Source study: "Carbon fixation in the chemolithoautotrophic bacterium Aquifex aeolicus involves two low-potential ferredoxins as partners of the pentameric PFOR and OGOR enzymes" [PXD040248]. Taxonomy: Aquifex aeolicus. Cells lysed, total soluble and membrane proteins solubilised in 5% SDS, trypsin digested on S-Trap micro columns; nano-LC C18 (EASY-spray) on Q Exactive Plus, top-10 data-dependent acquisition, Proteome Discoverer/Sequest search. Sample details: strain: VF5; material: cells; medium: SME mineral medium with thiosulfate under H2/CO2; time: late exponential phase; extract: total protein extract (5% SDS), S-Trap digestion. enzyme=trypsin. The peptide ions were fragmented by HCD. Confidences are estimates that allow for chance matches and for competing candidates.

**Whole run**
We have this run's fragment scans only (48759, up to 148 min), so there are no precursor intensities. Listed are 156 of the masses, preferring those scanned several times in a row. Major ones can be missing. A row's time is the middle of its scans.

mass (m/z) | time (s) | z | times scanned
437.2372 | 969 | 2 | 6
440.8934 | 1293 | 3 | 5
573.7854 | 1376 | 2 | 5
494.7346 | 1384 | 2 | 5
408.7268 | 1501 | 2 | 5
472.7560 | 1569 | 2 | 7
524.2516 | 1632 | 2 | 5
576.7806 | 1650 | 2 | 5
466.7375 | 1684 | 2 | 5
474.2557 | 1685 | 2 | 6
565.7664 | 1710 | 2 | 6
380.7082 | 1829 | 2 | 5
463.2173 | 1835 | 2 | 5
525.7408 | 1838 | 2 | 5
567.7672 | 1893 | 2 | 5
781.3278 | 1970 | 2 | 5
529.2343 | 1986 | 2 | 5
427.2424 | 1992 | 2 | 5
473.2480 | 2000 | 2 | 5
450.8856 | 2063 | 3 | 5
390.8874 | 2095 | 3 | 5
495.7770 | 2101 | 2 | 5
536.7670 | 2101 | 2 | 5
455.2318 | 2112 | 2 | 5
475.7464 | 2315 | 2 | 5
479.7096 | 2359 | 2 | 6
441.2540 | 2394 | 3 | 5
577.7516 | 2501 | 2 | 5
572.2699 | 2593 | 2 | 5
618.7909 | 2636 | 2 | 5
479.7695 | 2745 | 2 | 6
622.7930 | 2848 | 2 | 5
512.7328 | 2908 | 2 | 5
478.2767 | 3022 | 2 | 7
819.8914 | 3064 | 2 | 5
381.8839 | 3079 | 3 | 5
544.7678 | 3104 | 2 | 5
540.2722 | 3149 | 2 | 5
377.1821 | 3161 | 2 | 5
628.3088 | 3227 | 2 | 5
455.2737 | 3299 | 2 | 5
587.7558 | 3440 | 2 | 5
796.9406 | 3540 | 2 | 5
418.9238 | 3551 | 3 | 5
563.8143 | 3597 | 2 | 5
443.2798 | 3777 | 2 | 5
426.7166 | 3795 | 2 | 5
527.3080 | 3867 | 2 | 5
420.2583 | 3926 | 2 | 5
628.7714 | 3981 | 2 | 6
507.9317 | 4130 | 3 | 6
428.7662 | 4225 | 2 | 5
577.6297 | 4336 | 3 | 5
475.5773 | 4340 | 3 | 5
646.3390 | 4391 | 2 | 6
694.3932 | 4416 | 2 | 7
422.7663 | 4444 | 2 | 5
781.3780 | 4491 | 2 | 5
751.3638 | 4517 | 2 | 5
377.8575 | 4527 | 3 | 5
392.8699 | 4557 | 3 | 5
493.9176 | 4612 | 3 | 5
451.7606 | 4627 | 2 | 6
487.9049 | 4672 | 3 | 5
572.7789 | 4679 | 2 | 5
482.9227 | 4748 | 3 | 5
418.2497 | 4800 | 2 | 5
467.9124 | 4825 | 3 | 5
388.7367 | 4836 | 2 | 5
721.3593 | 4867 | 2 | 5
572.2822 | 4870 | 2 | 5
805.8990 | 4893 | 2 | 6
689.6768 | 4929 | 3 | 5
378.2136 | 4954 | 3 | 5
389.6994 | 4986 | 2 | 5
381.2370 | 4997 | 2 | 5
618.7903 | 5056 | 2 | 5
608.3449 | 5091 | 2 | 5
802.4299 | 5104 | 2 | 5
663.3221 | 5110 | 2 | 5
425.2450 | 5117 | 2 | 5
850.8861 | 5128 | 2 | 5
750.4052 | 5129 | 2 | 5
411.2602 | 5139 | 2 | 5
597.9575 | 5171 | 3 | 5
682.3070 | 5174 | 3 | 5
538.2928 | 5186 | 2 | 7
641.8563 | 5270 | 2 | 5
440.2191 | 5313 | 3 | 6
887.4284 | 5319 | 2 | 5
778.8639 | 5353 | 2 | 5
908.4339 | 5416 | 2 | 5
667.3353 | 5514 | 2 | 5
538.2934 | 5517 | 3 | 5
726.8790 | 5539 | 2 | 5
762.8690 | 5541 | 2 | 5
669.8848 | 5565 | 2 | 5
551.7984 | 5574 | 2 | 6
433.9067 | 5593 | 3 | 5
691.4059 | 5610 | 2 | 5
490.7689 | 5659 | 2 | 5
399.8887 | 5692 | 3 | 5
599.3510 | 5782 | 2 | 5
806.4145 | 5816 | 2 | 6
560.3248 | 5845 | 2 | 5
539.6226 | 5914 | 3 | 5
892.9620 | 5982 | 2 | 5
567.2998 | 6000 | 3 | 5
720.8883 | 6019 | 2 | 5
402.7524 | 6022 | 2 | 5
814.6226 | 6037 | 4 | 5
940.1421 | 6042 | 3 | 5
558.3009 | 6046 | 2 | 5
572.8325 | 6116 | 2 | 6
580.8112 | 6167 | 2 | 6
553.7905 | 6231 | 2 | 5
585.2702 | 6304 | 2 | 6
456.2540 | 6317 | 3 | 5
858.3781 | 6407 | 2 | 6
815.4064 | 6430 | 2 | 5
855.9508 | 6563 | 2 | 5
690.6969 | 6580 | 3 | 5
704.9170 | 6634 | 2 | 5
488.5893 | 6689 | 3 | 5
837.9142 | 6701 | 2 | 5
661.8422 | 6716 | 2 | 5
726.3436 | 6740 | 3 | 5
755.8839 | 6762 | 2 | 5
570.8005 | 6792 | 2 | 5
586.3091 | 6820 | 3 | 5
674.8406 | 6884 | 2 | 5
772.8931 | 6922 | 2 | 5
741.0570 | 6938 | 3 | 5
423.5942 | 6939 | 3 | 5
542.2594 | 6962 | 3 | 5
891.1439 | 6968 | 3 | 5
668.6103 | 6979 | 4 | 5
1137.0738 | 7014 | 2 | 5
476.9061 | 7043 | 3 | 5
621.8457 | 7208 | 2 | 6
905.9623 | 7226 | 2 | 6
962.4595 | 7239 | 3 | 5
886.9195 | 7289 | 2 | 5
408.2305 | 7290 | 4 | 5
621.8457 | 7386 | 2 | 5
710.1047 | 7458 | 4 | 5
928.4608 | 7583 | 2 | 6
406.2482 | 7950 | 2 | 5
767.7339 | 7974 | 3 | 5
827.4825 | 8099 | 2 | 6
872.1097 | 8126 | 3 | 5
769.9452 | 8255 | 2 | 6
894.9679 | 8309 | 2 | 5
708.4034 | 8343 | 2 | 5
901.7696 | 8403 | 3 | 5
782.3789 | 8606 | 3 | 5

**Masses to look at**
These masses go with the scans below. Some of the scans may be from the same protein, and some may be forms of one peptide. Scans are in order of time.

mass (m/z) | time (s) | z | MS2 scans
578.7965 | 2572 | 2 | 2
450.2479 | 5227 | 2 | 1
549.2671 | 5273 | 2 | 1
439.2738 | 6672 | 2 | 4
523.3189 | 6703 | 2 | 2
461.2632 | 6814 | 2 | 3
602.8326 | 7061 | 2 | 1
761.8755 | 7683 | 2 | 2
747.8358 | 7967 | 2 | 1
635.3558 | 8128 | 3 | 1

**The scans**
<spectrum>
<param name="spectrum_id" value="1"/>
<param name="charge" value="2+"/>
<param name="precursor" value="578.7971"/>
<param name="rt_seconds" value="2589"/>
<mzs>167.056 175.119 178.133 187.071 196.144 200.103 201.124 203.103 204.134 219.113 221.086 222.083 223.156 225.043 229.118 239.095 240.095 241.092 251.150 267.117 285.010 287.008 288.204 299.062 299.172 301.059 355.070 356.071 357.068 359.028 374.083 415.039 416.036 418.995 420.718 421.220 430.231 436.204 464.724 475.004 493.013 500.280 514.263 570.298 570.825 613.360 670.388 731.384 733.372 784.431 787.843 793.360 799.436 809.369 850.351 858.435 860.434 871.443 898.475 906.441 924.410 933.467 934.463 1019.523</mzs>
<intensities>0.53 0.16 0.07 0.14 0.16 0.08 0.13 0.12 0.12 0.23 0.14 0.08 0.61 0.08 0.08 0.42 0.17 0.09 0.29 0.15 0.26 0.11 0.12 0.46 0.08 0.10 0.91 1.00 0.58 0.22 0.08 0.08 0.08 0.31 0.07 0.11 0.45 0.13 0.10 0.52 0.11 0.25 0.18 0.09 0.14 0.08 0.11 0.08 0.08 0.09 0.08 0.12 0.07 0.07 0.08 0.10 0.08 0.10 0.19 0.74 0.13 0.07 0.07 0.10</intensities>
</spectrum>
Assignment: HILEEVSSDK (prob. 65%)
Source protein: DUF4214 domain-containing protein (aq_1079, O67172), if the peptide is right
Fragment matches: 223.156 [a2]; 251.150 [b2]; 436.204 [y4]; 793.360 [y7]; 906.441 [y8]; 1019.523 [y9]

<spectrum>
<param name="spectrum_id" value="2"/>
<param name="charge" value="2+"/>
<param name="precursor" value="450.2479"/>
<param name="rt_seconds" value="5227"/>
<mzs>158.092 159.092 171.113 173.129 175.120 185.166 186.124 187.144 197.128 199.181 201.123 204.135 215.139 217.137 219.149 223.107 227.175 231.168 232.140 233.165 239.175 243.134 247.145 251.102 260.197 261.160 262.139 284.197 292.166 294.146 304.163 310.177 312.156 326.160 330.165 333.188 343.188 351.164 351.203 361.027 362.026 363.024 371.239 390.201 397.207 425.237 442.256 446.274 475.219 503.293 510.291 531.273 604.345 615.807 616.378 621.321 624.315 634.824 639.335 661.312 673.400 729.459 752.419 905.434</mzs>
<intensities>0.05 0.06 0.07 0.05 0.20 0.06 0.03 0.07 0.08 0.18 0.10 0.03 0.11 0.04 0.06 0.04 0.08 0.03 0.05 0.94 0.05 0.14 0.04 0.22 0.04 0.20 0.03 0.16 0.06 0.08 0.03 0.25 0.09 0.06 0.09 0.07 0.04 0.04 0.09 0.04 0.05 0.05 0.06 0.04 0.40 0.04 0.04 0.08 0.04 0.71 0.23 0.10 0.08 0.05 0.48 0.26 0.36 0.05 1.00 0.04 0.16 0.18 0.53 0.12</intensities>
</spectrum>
Assignment: FLELSYK (prob. 99%)
Source protein: DUF4214 domain-containing protein (aq_1079, O67172)
Fragment matches: 173.129 [int(LS-CO)]; 201.123 [int(LS)]; 215.139 [int(LE-CO)]; 223.107 [int(SY-CO)]; 233.165 [a2]; 243.134 [int(LE)]; 251.102 [int(SY)]; 261.160 [b2]; 292.166 [y2-H2O]; 310.177 [y2]; 312.156 [int(ELS-H2O)]; 330.165 [int(ELS)]; 390.201 [b3]; 397.207 [y3]; 503.293 [b4]; 510.291 [y4]; 621.321 [y5-H2O]; 639.335 [y5]; 752.419 [y6]

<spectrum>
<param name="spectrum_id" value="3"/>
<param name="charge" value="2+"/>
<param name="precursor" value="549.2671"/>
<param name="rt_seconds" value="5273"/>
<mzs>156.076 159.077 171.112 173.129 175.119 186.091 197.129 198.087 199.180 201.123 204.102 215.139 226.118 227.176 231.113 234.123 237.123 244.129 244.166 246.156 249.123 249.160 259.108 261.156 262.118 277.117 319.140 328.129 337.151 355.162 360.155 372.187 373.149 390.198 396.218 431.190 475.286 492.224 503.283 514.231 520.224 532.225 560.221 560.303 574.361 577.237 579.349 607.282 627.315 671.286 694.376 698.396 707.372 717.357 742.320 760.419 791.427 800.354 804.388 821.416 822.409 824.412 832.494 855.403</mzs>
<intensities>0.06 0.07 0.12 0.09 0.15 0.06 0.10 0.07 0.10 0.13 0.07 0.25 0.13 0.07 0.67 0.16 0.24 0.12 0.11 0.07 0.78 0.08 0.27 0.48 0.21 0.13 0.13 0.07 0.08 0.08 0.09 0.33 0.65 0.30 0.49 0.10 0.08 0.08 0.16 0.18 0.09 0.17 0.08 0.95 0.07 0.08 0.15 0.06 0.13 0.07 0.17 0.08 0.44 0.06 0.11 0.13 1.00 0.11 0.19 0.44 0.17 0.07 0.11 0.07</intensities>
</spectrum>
Assignment: EFNFGIENK (prob. 99%)
Source protein: DUF4214 domain-containing protein (aq_1079, O67172)
Fragment matches: 171.112 [int(GI)]; 234.123 [int(FN-CO)]; 244.129 [y2-NH3]; 249.123 [a2]; 259.108 [b2-H2O]; 261.156 [y2]; 262.118 [int(FN)]; 277.117 [b2]; 319.140 [int(NFG)]; 372.187 [y3-H2O]; 373.149 [b3-H2O]; 390.198 [y3]; 503.283 [y4]; 520.224 [b4-H2O]; 560.303 [y5]; 577.237 [b5-H2O]; 707.372 [y6]; 804.388 [y7-NH3]; 821.416 [y7]

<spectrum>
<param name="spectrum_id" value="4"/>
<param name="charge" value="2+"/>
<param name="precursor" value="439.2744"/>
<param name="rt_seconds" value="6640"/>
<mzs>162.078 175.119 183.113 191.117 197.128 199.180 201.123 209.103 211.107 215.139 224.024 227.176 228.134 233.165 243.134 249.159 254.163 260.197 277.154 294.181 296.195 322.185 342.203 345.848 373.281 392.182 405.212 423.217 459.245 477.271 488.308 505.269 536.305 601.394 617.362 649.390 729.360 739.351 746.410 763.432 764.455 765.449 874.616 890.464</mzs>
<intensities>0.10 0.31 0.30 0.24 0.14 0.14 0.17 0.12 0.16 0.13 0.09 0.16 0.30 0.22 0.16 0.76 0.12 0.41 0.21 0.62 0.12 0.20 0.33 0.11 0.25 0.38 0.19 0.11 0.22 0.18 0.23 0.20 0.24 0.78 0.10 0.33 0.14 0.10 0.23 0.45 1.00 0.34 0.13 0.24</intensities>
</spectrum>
Assignment: IYLDILK (prob. 99%)
Source protein: DUF4214 domain-containing protein (aq_1079, O67172)
Fragment matches: 249.159 [a2]; 260.197 [y2]; 277.154 [b2]; 342.203 [int(LDI)]; 373.281 [y3]; 392.182 [int(YLD)]; 477.271 [a4]; 488.308 [y4]; 505.269 [b4]; 601.394 [y5]; 764.455 [y6]

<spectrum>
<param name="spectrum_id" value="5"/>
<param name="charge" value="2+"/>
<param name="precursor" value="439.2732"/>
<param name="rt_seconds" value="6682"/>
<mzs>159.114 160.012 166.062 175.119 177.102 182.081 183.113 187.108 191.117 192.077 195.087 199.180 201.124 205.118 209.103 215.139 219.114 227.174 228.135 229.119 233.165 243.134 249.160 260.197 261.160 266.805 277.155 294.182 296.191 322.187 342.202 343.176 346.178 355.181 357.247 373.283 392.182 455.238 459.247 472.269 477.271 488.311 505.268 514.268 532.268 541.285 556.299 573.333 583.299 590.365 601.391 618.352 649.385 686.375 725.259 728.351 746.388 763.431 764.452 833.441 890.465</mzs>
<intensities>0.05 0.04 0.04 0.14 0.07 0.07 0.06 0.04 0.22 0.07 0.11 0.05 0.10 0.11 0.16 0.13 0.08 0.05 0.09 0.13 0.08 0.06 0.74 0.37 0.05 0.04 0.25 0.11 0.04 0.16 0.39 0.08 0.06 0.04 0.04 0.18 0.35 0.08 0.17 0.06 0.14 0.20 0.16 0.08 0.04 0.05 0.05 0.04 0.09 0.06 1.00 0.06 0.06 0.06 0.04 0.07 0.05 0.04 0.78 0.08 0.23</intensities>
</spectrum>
Same precursor as scan 4. The peaks in common include that scan's b2, b4, y2, y3, y4, y5 and y6.
Assignment: IYLDILK (prob. 99%)
Source protein: DUF4214 domain-containing protein (aq_1079, O67172)
Fragment matches: 199.180 [int(IL-CO)]; 201.124 [int(LD-CO)]; 227.174 [int(IL)]; 229.119 [int(LD)]; 249.160 [a2]; 260.197 [y2]; 277.155 [b2]; 342.202 [int(LDI)]; 373.283 [y3]; 392.182 [int(YLD)]; 477.271 [a4]; 488.311 [y4]; 505.268 [b4]; 601.391 [y5]; 618.352 [b5]; 764.452 [y6]

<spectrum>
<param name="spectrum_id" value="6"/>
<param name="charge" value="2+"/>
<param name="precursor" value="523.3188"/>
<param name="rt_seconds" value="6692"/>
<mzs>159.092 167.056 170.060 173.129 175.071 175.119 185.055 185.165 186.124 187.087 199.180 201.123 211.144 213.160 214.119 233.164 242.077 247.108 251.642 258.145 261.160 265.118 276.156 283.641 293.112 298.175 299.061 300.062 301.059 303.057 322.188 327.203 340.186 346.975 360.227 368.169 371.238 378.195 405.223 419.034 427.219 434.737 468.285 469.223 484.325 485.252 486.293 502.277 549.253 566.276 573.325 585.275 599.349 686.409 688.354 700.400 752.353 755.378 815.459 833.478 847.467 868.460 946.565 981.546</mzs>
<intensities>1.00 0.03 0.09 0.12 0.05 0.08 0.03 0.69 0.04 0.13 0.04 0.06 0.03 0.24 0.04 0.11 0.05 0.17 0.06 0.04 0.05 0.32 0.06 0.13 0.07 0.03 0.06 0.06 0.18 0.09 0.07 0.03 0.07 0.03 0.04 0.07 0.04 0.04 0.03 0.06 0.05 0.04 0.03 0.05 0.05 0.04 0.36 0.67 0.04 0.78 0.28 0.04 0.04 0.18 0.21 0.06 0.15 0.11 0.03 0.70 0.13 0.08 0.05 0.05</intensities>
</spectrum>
Assignment: VIFLSPLEK (prob. 99%)
Source protein: DUF4214 domain-containing protein (aq_1079, O67172)
Fragment matches: 185.165 [a2]; 213.160 [b2]; 258.145 [y2-H2O]; 276.156 [y2]; 298.175 [int(LSP)]; 340.186 [int(PLE)]; 360.227 [b3]; 427.219 [int(SPLE)]; 468.285 [y4-H2O]; 486.293 [y4]; 573.325 [y5]; 686.409 [y6]; 815.459 [y7-H2O]; 833.478 [y7]; 946.565 [y8]

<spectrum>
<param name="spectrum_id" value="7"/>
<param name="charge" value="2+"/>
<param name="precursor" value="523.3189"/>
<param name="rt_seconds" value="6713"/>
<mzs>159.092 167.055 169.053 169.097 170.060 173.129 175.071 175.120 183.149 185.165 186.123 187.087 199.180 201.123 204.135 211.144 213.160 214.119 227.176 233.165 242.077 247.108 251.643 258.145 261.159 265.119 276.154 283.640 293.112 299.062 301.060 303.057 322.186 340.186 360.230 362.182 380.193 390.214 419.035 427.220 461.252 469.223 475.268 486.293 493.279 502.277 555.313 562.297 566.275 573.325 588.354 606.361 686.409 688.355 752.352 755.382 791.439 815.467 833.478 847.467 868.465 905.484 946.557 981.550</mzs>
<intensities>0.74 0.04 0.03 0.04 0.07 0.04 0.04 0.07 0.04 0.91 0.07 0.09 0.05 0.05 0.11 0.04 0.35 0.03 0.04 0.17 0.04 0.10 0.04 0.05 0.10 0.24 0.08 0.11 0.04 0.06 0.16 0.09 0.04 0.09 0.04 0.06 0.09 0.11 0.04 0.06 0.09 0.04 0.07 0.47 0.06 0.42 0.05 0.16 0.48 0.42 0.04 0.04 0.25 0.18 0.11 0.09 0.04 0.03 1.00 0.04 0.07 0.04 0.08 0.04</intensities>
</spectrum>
The same precursor as scan 6 and at about the same time. The peaks in common include that scan's b2, b3, y2, y4, y5, y6, y7 and y8.
Assignment: VIFLSPLEK (prob. 99%)
Source protein: DUF4214 domain-containing protein (aq_1079, O67172)
Fragment matches: 173.129 [int(LS-CO)]; 183.149 [int(PL-CO)]; 185.165 [a2]; 201.123 [int(LS)]; 211.144 [int(PL)]; 213.160 [b2]; 233.165 [int(IF-CO)]; 258.145 [y2-H2O]; 261.159 [int(IF)]; 276.154 [y2]; 340.186 [int(PLE)]; 360.230 [b3]; 427.220 [int(SPLE)]; 486.293 [y4]; 555.313 [y5-H2O]; 573.325 [y5]; 686.409 [y6]; 815.467 [y7-H2O]; 833.478 [y7]; 946.557 [y8]

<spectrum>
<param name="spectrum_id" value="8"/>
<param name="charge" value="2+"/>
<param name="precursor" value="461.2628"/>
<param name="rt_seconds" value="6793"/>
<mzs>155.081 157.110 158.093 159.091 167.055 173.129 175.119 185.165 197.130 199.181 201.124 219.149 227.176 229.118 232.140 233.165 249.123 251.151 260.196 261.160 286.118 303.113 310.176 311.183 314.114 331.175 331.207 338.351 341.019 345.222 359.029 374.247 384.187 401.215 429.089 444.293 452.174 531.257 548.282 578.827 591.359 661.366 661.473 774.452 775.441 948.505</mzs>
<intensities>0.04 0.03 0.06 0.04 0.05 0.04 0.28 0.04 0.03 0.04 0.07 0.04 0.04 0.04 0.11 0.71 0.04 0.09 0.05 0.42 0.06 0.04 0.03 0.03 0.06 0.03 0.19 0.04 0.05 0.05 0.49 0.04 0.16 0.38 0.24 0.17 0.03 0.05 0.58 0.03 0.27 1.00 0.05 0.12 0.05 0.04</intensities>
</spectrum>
Assignment: FLIFPER (prob. 99%)
Source protein: DUF4214 domain-containing protein (aq_1079, O67172)
Fragment matches: 157.110 [y1-H2O]; 158.093 [y1-NH3]; 175.119 [y1]; 199.181 [int(LI-CO)]; 227.176 [int(LI)]; 233.165 [a2]; 261.160 [b2]; 374.247 [b3]; 384.187 [y3-NH3]; 401.215 [y3]; 531.257 [y4-NH3]; 548.282 [y4]; 661.366 [y5]; 774.452 [y6]

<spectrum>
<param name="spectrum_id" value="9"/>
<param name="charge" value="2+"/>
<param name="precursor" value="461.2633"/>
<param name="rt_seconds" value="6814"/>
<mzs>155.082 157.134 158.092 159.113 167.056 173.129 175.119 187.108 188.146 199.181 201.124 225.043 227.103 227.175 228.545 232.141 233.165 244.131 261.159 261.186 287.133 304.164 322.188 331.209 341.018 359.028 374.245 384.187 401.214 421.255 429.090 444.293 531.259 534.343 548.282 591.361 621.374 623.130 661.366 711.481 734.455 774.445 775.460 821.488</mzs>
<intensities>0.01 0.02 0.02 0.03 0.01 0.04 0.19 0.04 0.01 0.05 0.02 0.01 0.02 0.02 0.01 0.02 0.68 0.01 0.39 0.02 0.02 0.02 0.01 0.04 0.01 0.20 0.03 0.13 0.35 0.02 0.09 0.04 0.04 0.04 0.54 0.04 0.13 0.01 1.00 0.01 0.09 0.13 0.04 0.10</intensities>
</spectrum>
The same precursor as scan 8 and at about the same time. Recurring here: scan 8's b2, b3, y1, y3, y4, y5 and y6.
Assignment: FLIFPER (prob. 99%)
Source protein: DUF4214 domain-containing protein (aq_1079, O67172)
Fragment matches: 158.092 [y1-NH3]; 175.119 [y1]; 199.181 [int(LI-CO)]; 227.103 [int(PE)]; 227.175 [int(LI)]; 233.165 [a2]; 261.159 [b2]; 287.133 [y2-NH3]; 304.164 [y2]; 374.245 [b3]; 384.187 [y3-NH3]; 401.214 [y3]; 531.259 [y4-NH3]; 548.282 [y4]; 661.366 [y5]; 774.445 [y6]
Likely interfering peptide: VSLSLVFR/2 at m/z 460.78, with 187.108 [b2]; 322.188 [y2]; 421.255 [y3]; 534.343 [y4]; 621.374 [y5]; 734.455 [y6]; 821.488 [y7]

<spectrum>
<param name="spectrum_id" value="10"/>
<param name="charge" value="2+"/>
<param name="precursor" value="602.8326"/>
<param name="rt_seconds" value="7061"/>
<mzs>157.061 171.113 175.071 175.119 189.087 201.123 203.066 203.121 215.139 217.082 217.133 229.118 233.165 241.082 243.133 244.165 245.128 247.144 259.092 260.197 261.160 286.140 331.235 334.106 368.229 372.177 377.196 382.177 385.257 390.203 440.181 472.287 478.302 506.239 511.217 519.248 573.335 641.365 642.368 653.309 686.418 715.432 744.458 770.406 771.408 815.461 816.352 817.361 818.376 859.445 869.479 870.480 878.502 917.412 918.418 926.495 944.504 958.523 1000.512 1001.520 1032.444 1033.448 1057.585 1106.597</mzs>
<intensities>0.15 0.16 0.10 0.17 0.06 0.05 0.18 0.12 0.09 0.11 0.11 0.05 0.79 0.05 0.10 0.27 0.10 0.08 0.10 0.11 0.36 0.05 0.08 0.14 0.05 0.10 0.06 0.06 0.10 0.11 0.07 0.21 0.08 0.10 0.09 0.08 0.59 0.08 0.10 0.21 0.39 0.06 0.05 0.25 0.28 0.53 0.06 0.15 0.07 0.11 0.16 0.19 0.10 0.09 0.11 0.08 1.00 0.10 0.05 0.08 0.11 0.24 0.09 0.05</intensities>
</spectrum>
Assignment: FLEEITSPLR (prob. 99%)
Source protein: DUF4214 domain-containing protein (aq_1079, O67172)
Fragment matches: 175.119 [y1]; 189.087 [int(TS)]; 215.139 [int(IT)]; 233.165 [a2]; 241.082 [int(EE-H2O)]; 243.133 [int(LE)]; 259.092 [int(EE)]; 261.160 [b2]; 286.140 [int(TSP)]; 368.229 [y3-NH3]; 372.177 [int(LEE)]; 385.257 [y3]; 390.203 [b3]; 472.287 [y4]; 519.248 [b4]; 573.335 [y5]; 686.418 [y6]; 815.461 [y7]; 926.495 [y8-H2O]; 944.504 [y8]; 1057.585 [y9]
Likely interfering peptide: SDMVEYFAIK/2 at m/z 601.79, with 203.066 [b2]; 260.197 [y2]; 331.235 [y3]; 334.106 [b3]; 478.302 [y4]; 641.365 [y5]; 770.406 [y6]; 869.479 [y7]; 1000.512 [y8]

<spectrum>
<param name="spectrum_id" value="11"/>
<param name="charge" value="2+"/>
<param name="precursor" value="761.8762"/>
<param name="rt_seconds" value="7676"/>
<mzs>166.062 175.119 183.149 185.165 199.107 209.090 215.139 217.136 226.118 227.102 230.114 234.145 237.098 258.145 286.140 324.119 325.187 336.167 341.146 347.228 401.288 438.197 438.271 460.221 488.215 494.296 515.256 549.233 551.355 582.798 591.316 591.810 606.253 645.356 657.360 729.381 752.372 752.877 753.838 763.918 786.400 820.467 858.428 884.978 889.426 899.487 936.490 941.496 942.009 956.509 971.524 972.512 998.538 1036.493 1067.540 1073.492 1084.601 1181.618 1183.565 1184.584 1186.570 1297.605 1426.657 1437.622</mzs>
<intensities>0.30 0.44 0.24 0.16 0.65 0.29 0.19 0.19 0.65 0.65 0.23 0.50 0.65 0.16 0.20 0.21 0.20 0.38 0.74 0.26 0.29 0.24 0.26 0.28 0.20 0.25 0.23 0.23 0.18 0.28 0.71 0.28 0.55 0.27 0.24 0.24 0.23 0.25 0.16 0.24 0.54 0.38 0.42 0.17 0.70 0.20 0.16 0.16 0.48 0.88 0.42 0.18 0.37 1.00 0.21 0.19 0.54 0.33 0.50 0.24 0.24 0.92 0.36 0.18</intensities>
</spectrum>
Assignment: EPDPQGIEYFLSK (prob. 99%)
Source protein: DUF4214 domain-containing protein (aq_1079, O67172)
Fragment matches: 199.107 [a2]; 209.090 [b2-H2O]; 227.102 [b2]; 234.145 [y2]; 324.119 [b3-H2O]; 341.146 [int(DPQ)]; 347.228 [y3]; 438.197 [int(PDPQ)]; 494.296 [y4]; 549.233 [b5-H2O]; 582.798 [y10-NH3 2+]; 591.316 [y10 2+]; 606.253 [b6-H2O]; 657.360 [y5]; 786.400 [y6]; 899.487 [y7]; 956.509 [y8]; 1067.540 [y9-NH3]; 1181.618 [y10]

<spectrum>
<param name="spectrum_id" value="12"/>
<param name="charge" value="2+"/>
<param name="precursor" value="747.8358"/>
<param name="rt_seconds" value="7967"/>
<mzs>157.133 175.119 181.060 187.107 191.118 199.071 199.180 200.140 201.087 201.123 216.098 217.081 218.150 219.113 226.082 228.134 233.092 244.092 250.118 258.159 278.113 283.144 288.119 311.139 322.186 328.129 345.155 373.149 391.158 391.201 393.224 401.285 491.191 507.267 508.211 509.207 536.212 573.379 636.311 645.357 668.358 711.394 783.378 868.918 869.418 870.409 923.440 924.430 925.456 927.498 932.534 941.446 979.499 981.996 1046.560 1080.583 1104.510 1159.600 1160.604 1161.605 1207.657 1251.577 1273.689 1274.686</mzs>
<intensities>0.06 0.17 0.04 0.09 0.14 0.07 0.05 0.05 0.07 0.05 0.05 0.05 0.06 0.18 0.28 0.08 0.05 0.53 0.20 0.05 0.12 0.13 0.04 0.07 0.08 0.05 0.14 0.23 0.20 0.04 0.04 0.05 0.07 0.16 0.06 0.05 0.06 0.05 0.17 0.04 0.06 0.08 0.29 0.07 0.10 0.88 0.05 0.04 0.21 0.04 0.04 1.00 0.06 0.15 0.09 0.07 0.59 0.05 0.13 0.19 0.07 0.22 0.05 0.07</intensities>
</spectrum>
Assignment: ENFYASFENAFR (prob. 99%)
Source protein: DUF4214 domain-containing protein (aq_1079, O67172)
Fragment matches: 175.119 [y1]; 191.118 [int(AF-CO)]; 216.098 [a2]; 219.113 [int(AF)]; 226.082 [b2-H2O]; 244.092 [b2]; 283.144 [int(FY-CO)]; 311.139 [int(FY)]; 322.186 [y2]; 373.149 [b3-H2O]; 391.158 [b3]; 393.224 [y3]; 507.267 [y4]; 536.212 [b4-H2O]; 636.311 [y5]; 783.378 [y6]; 870.409 [y7]; 923.440 [y8-H2O]; 941.446 [y8]; 1104.510 [y9]; 1251.577 [y10]

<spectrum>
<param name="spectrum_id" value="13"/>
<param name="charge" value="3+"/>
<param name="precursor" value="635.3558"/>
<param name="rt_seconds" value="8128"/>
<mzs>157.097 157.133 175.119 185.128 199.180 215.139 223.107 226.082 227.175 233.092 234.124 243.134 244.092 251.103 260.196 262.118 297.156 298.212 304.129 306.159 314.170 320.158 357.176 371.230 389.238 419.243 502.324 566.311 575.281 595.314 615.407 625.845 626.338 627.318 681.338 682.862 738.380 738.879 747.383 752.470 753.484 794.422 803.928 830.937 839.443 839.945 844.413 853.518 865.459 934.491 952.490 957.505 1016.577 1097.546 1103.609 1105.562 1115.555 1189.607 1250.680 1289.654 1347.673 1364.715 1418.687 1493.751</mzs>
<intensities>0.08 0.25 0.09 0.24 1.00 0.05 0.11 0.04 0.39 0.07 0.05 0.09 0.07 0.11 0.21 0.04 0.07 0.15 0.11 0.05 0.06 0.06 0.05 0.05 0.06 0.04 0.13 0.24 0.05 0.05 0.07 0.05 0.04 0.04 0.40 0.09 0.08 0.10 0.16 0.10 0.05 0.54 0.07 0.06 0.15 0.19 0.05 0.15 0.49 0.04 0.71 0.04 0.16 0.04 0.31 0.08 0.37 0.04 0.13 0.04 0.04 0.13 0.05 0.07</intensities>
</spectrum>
Assignment: LIALENFSYTHILELK (prob. 99%)
Source protein: DUF4214 domain-containing protein (aq_1079, O67172)
Fragment matches: 157.133 [int(IA-CO)]; 185.128 [int(IA)]; 199.180 [a2]; 215.139 [int(LE-CO)]; 223.107 [int(SY-CO)]; 226.082 [int(EN-H2O)]; 227.175 [b2]; 233.092 [int(SY-H2O)]; 234.124 [int(NF-CO)]; 243.134 [int(LE)]; 244.092 [int(EN)]; 251.103 [int(SY)]; 260.196 [y2]; 262.118 [int(NF)]; 298.212 [b3]; 314.170 [int(ALE)]; 357.176 [int(LEN)]; 371.230 [y3-H2O]; 389.238 [y3]; 502.324 [y4]; 615.407 [y5]; 625.845 [y10 2+]; 682.862 [y11 2+]; 738.380 [y12-H2O 2+]; 738.879 [y12-NH3 2+]; 747.383 [y12 2+]; 752.470 [y6]; 803.928 [y13 2+]; 830.937 [y14-NH3 2+]; 839.443 [y14 2+]; 839.945 [y14 2+ isotope]; 853.518 [y7]; 1016.577 [y8]; 1103.609 [y9]; 1250.680 [y10]; 1289.654 [b11]; 1364.715 [y11]; 1493.751 [y12]

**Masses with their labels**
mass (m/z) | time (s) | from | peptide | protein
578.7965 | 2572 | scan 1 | HILEEVSSDK (uncertain) | DUF4214 domain-containing protein (O67172), if the peptide is right
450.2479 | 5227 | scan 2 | FLELSYK | DUF4214 domain-containing protein (O67172)
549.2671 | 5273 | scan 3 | EFNFGIENK | DUF4214 domain-containing protein (O67172)
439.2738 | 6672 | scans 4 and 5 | IYLDILK | DUF4214 domain-containing protein (O67172)
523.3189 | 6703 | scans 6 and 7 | VIFLSPLEK | DUF4214 domain-containing protein (O67172)
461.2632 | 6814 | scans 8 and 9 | FLIFPER | DUF4214 domain-containing protein (O67172)
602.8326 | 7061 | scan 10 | FLEEITSPLR | DUF4214 domain-containing protein (O67172)
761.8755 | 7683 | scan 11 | EPDPQGIEYFLSK | DUF4214 domain-containing protein (O67172)
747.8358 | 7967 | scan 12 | ENFYASFENAFR | DUF4214 domain-containing protein (O67172)
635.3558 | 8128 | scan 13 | LIALENFSYTHILELK | DUF4214 domain-containing protein (O67172)

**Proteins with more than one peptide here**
- Scans 2, 3, 4, 5, 6, 7, 8, 9, 10, 11, 12 and 13: 9 peptides of DUF4214 domain-containing protein (aq_1079, O67172). These scans cover residues 74-86, 141-147, 152-167, 183-192, 203-223, 235-241, 326-332 and 385-393 of its 416 residues. Scan 1 may belong here too.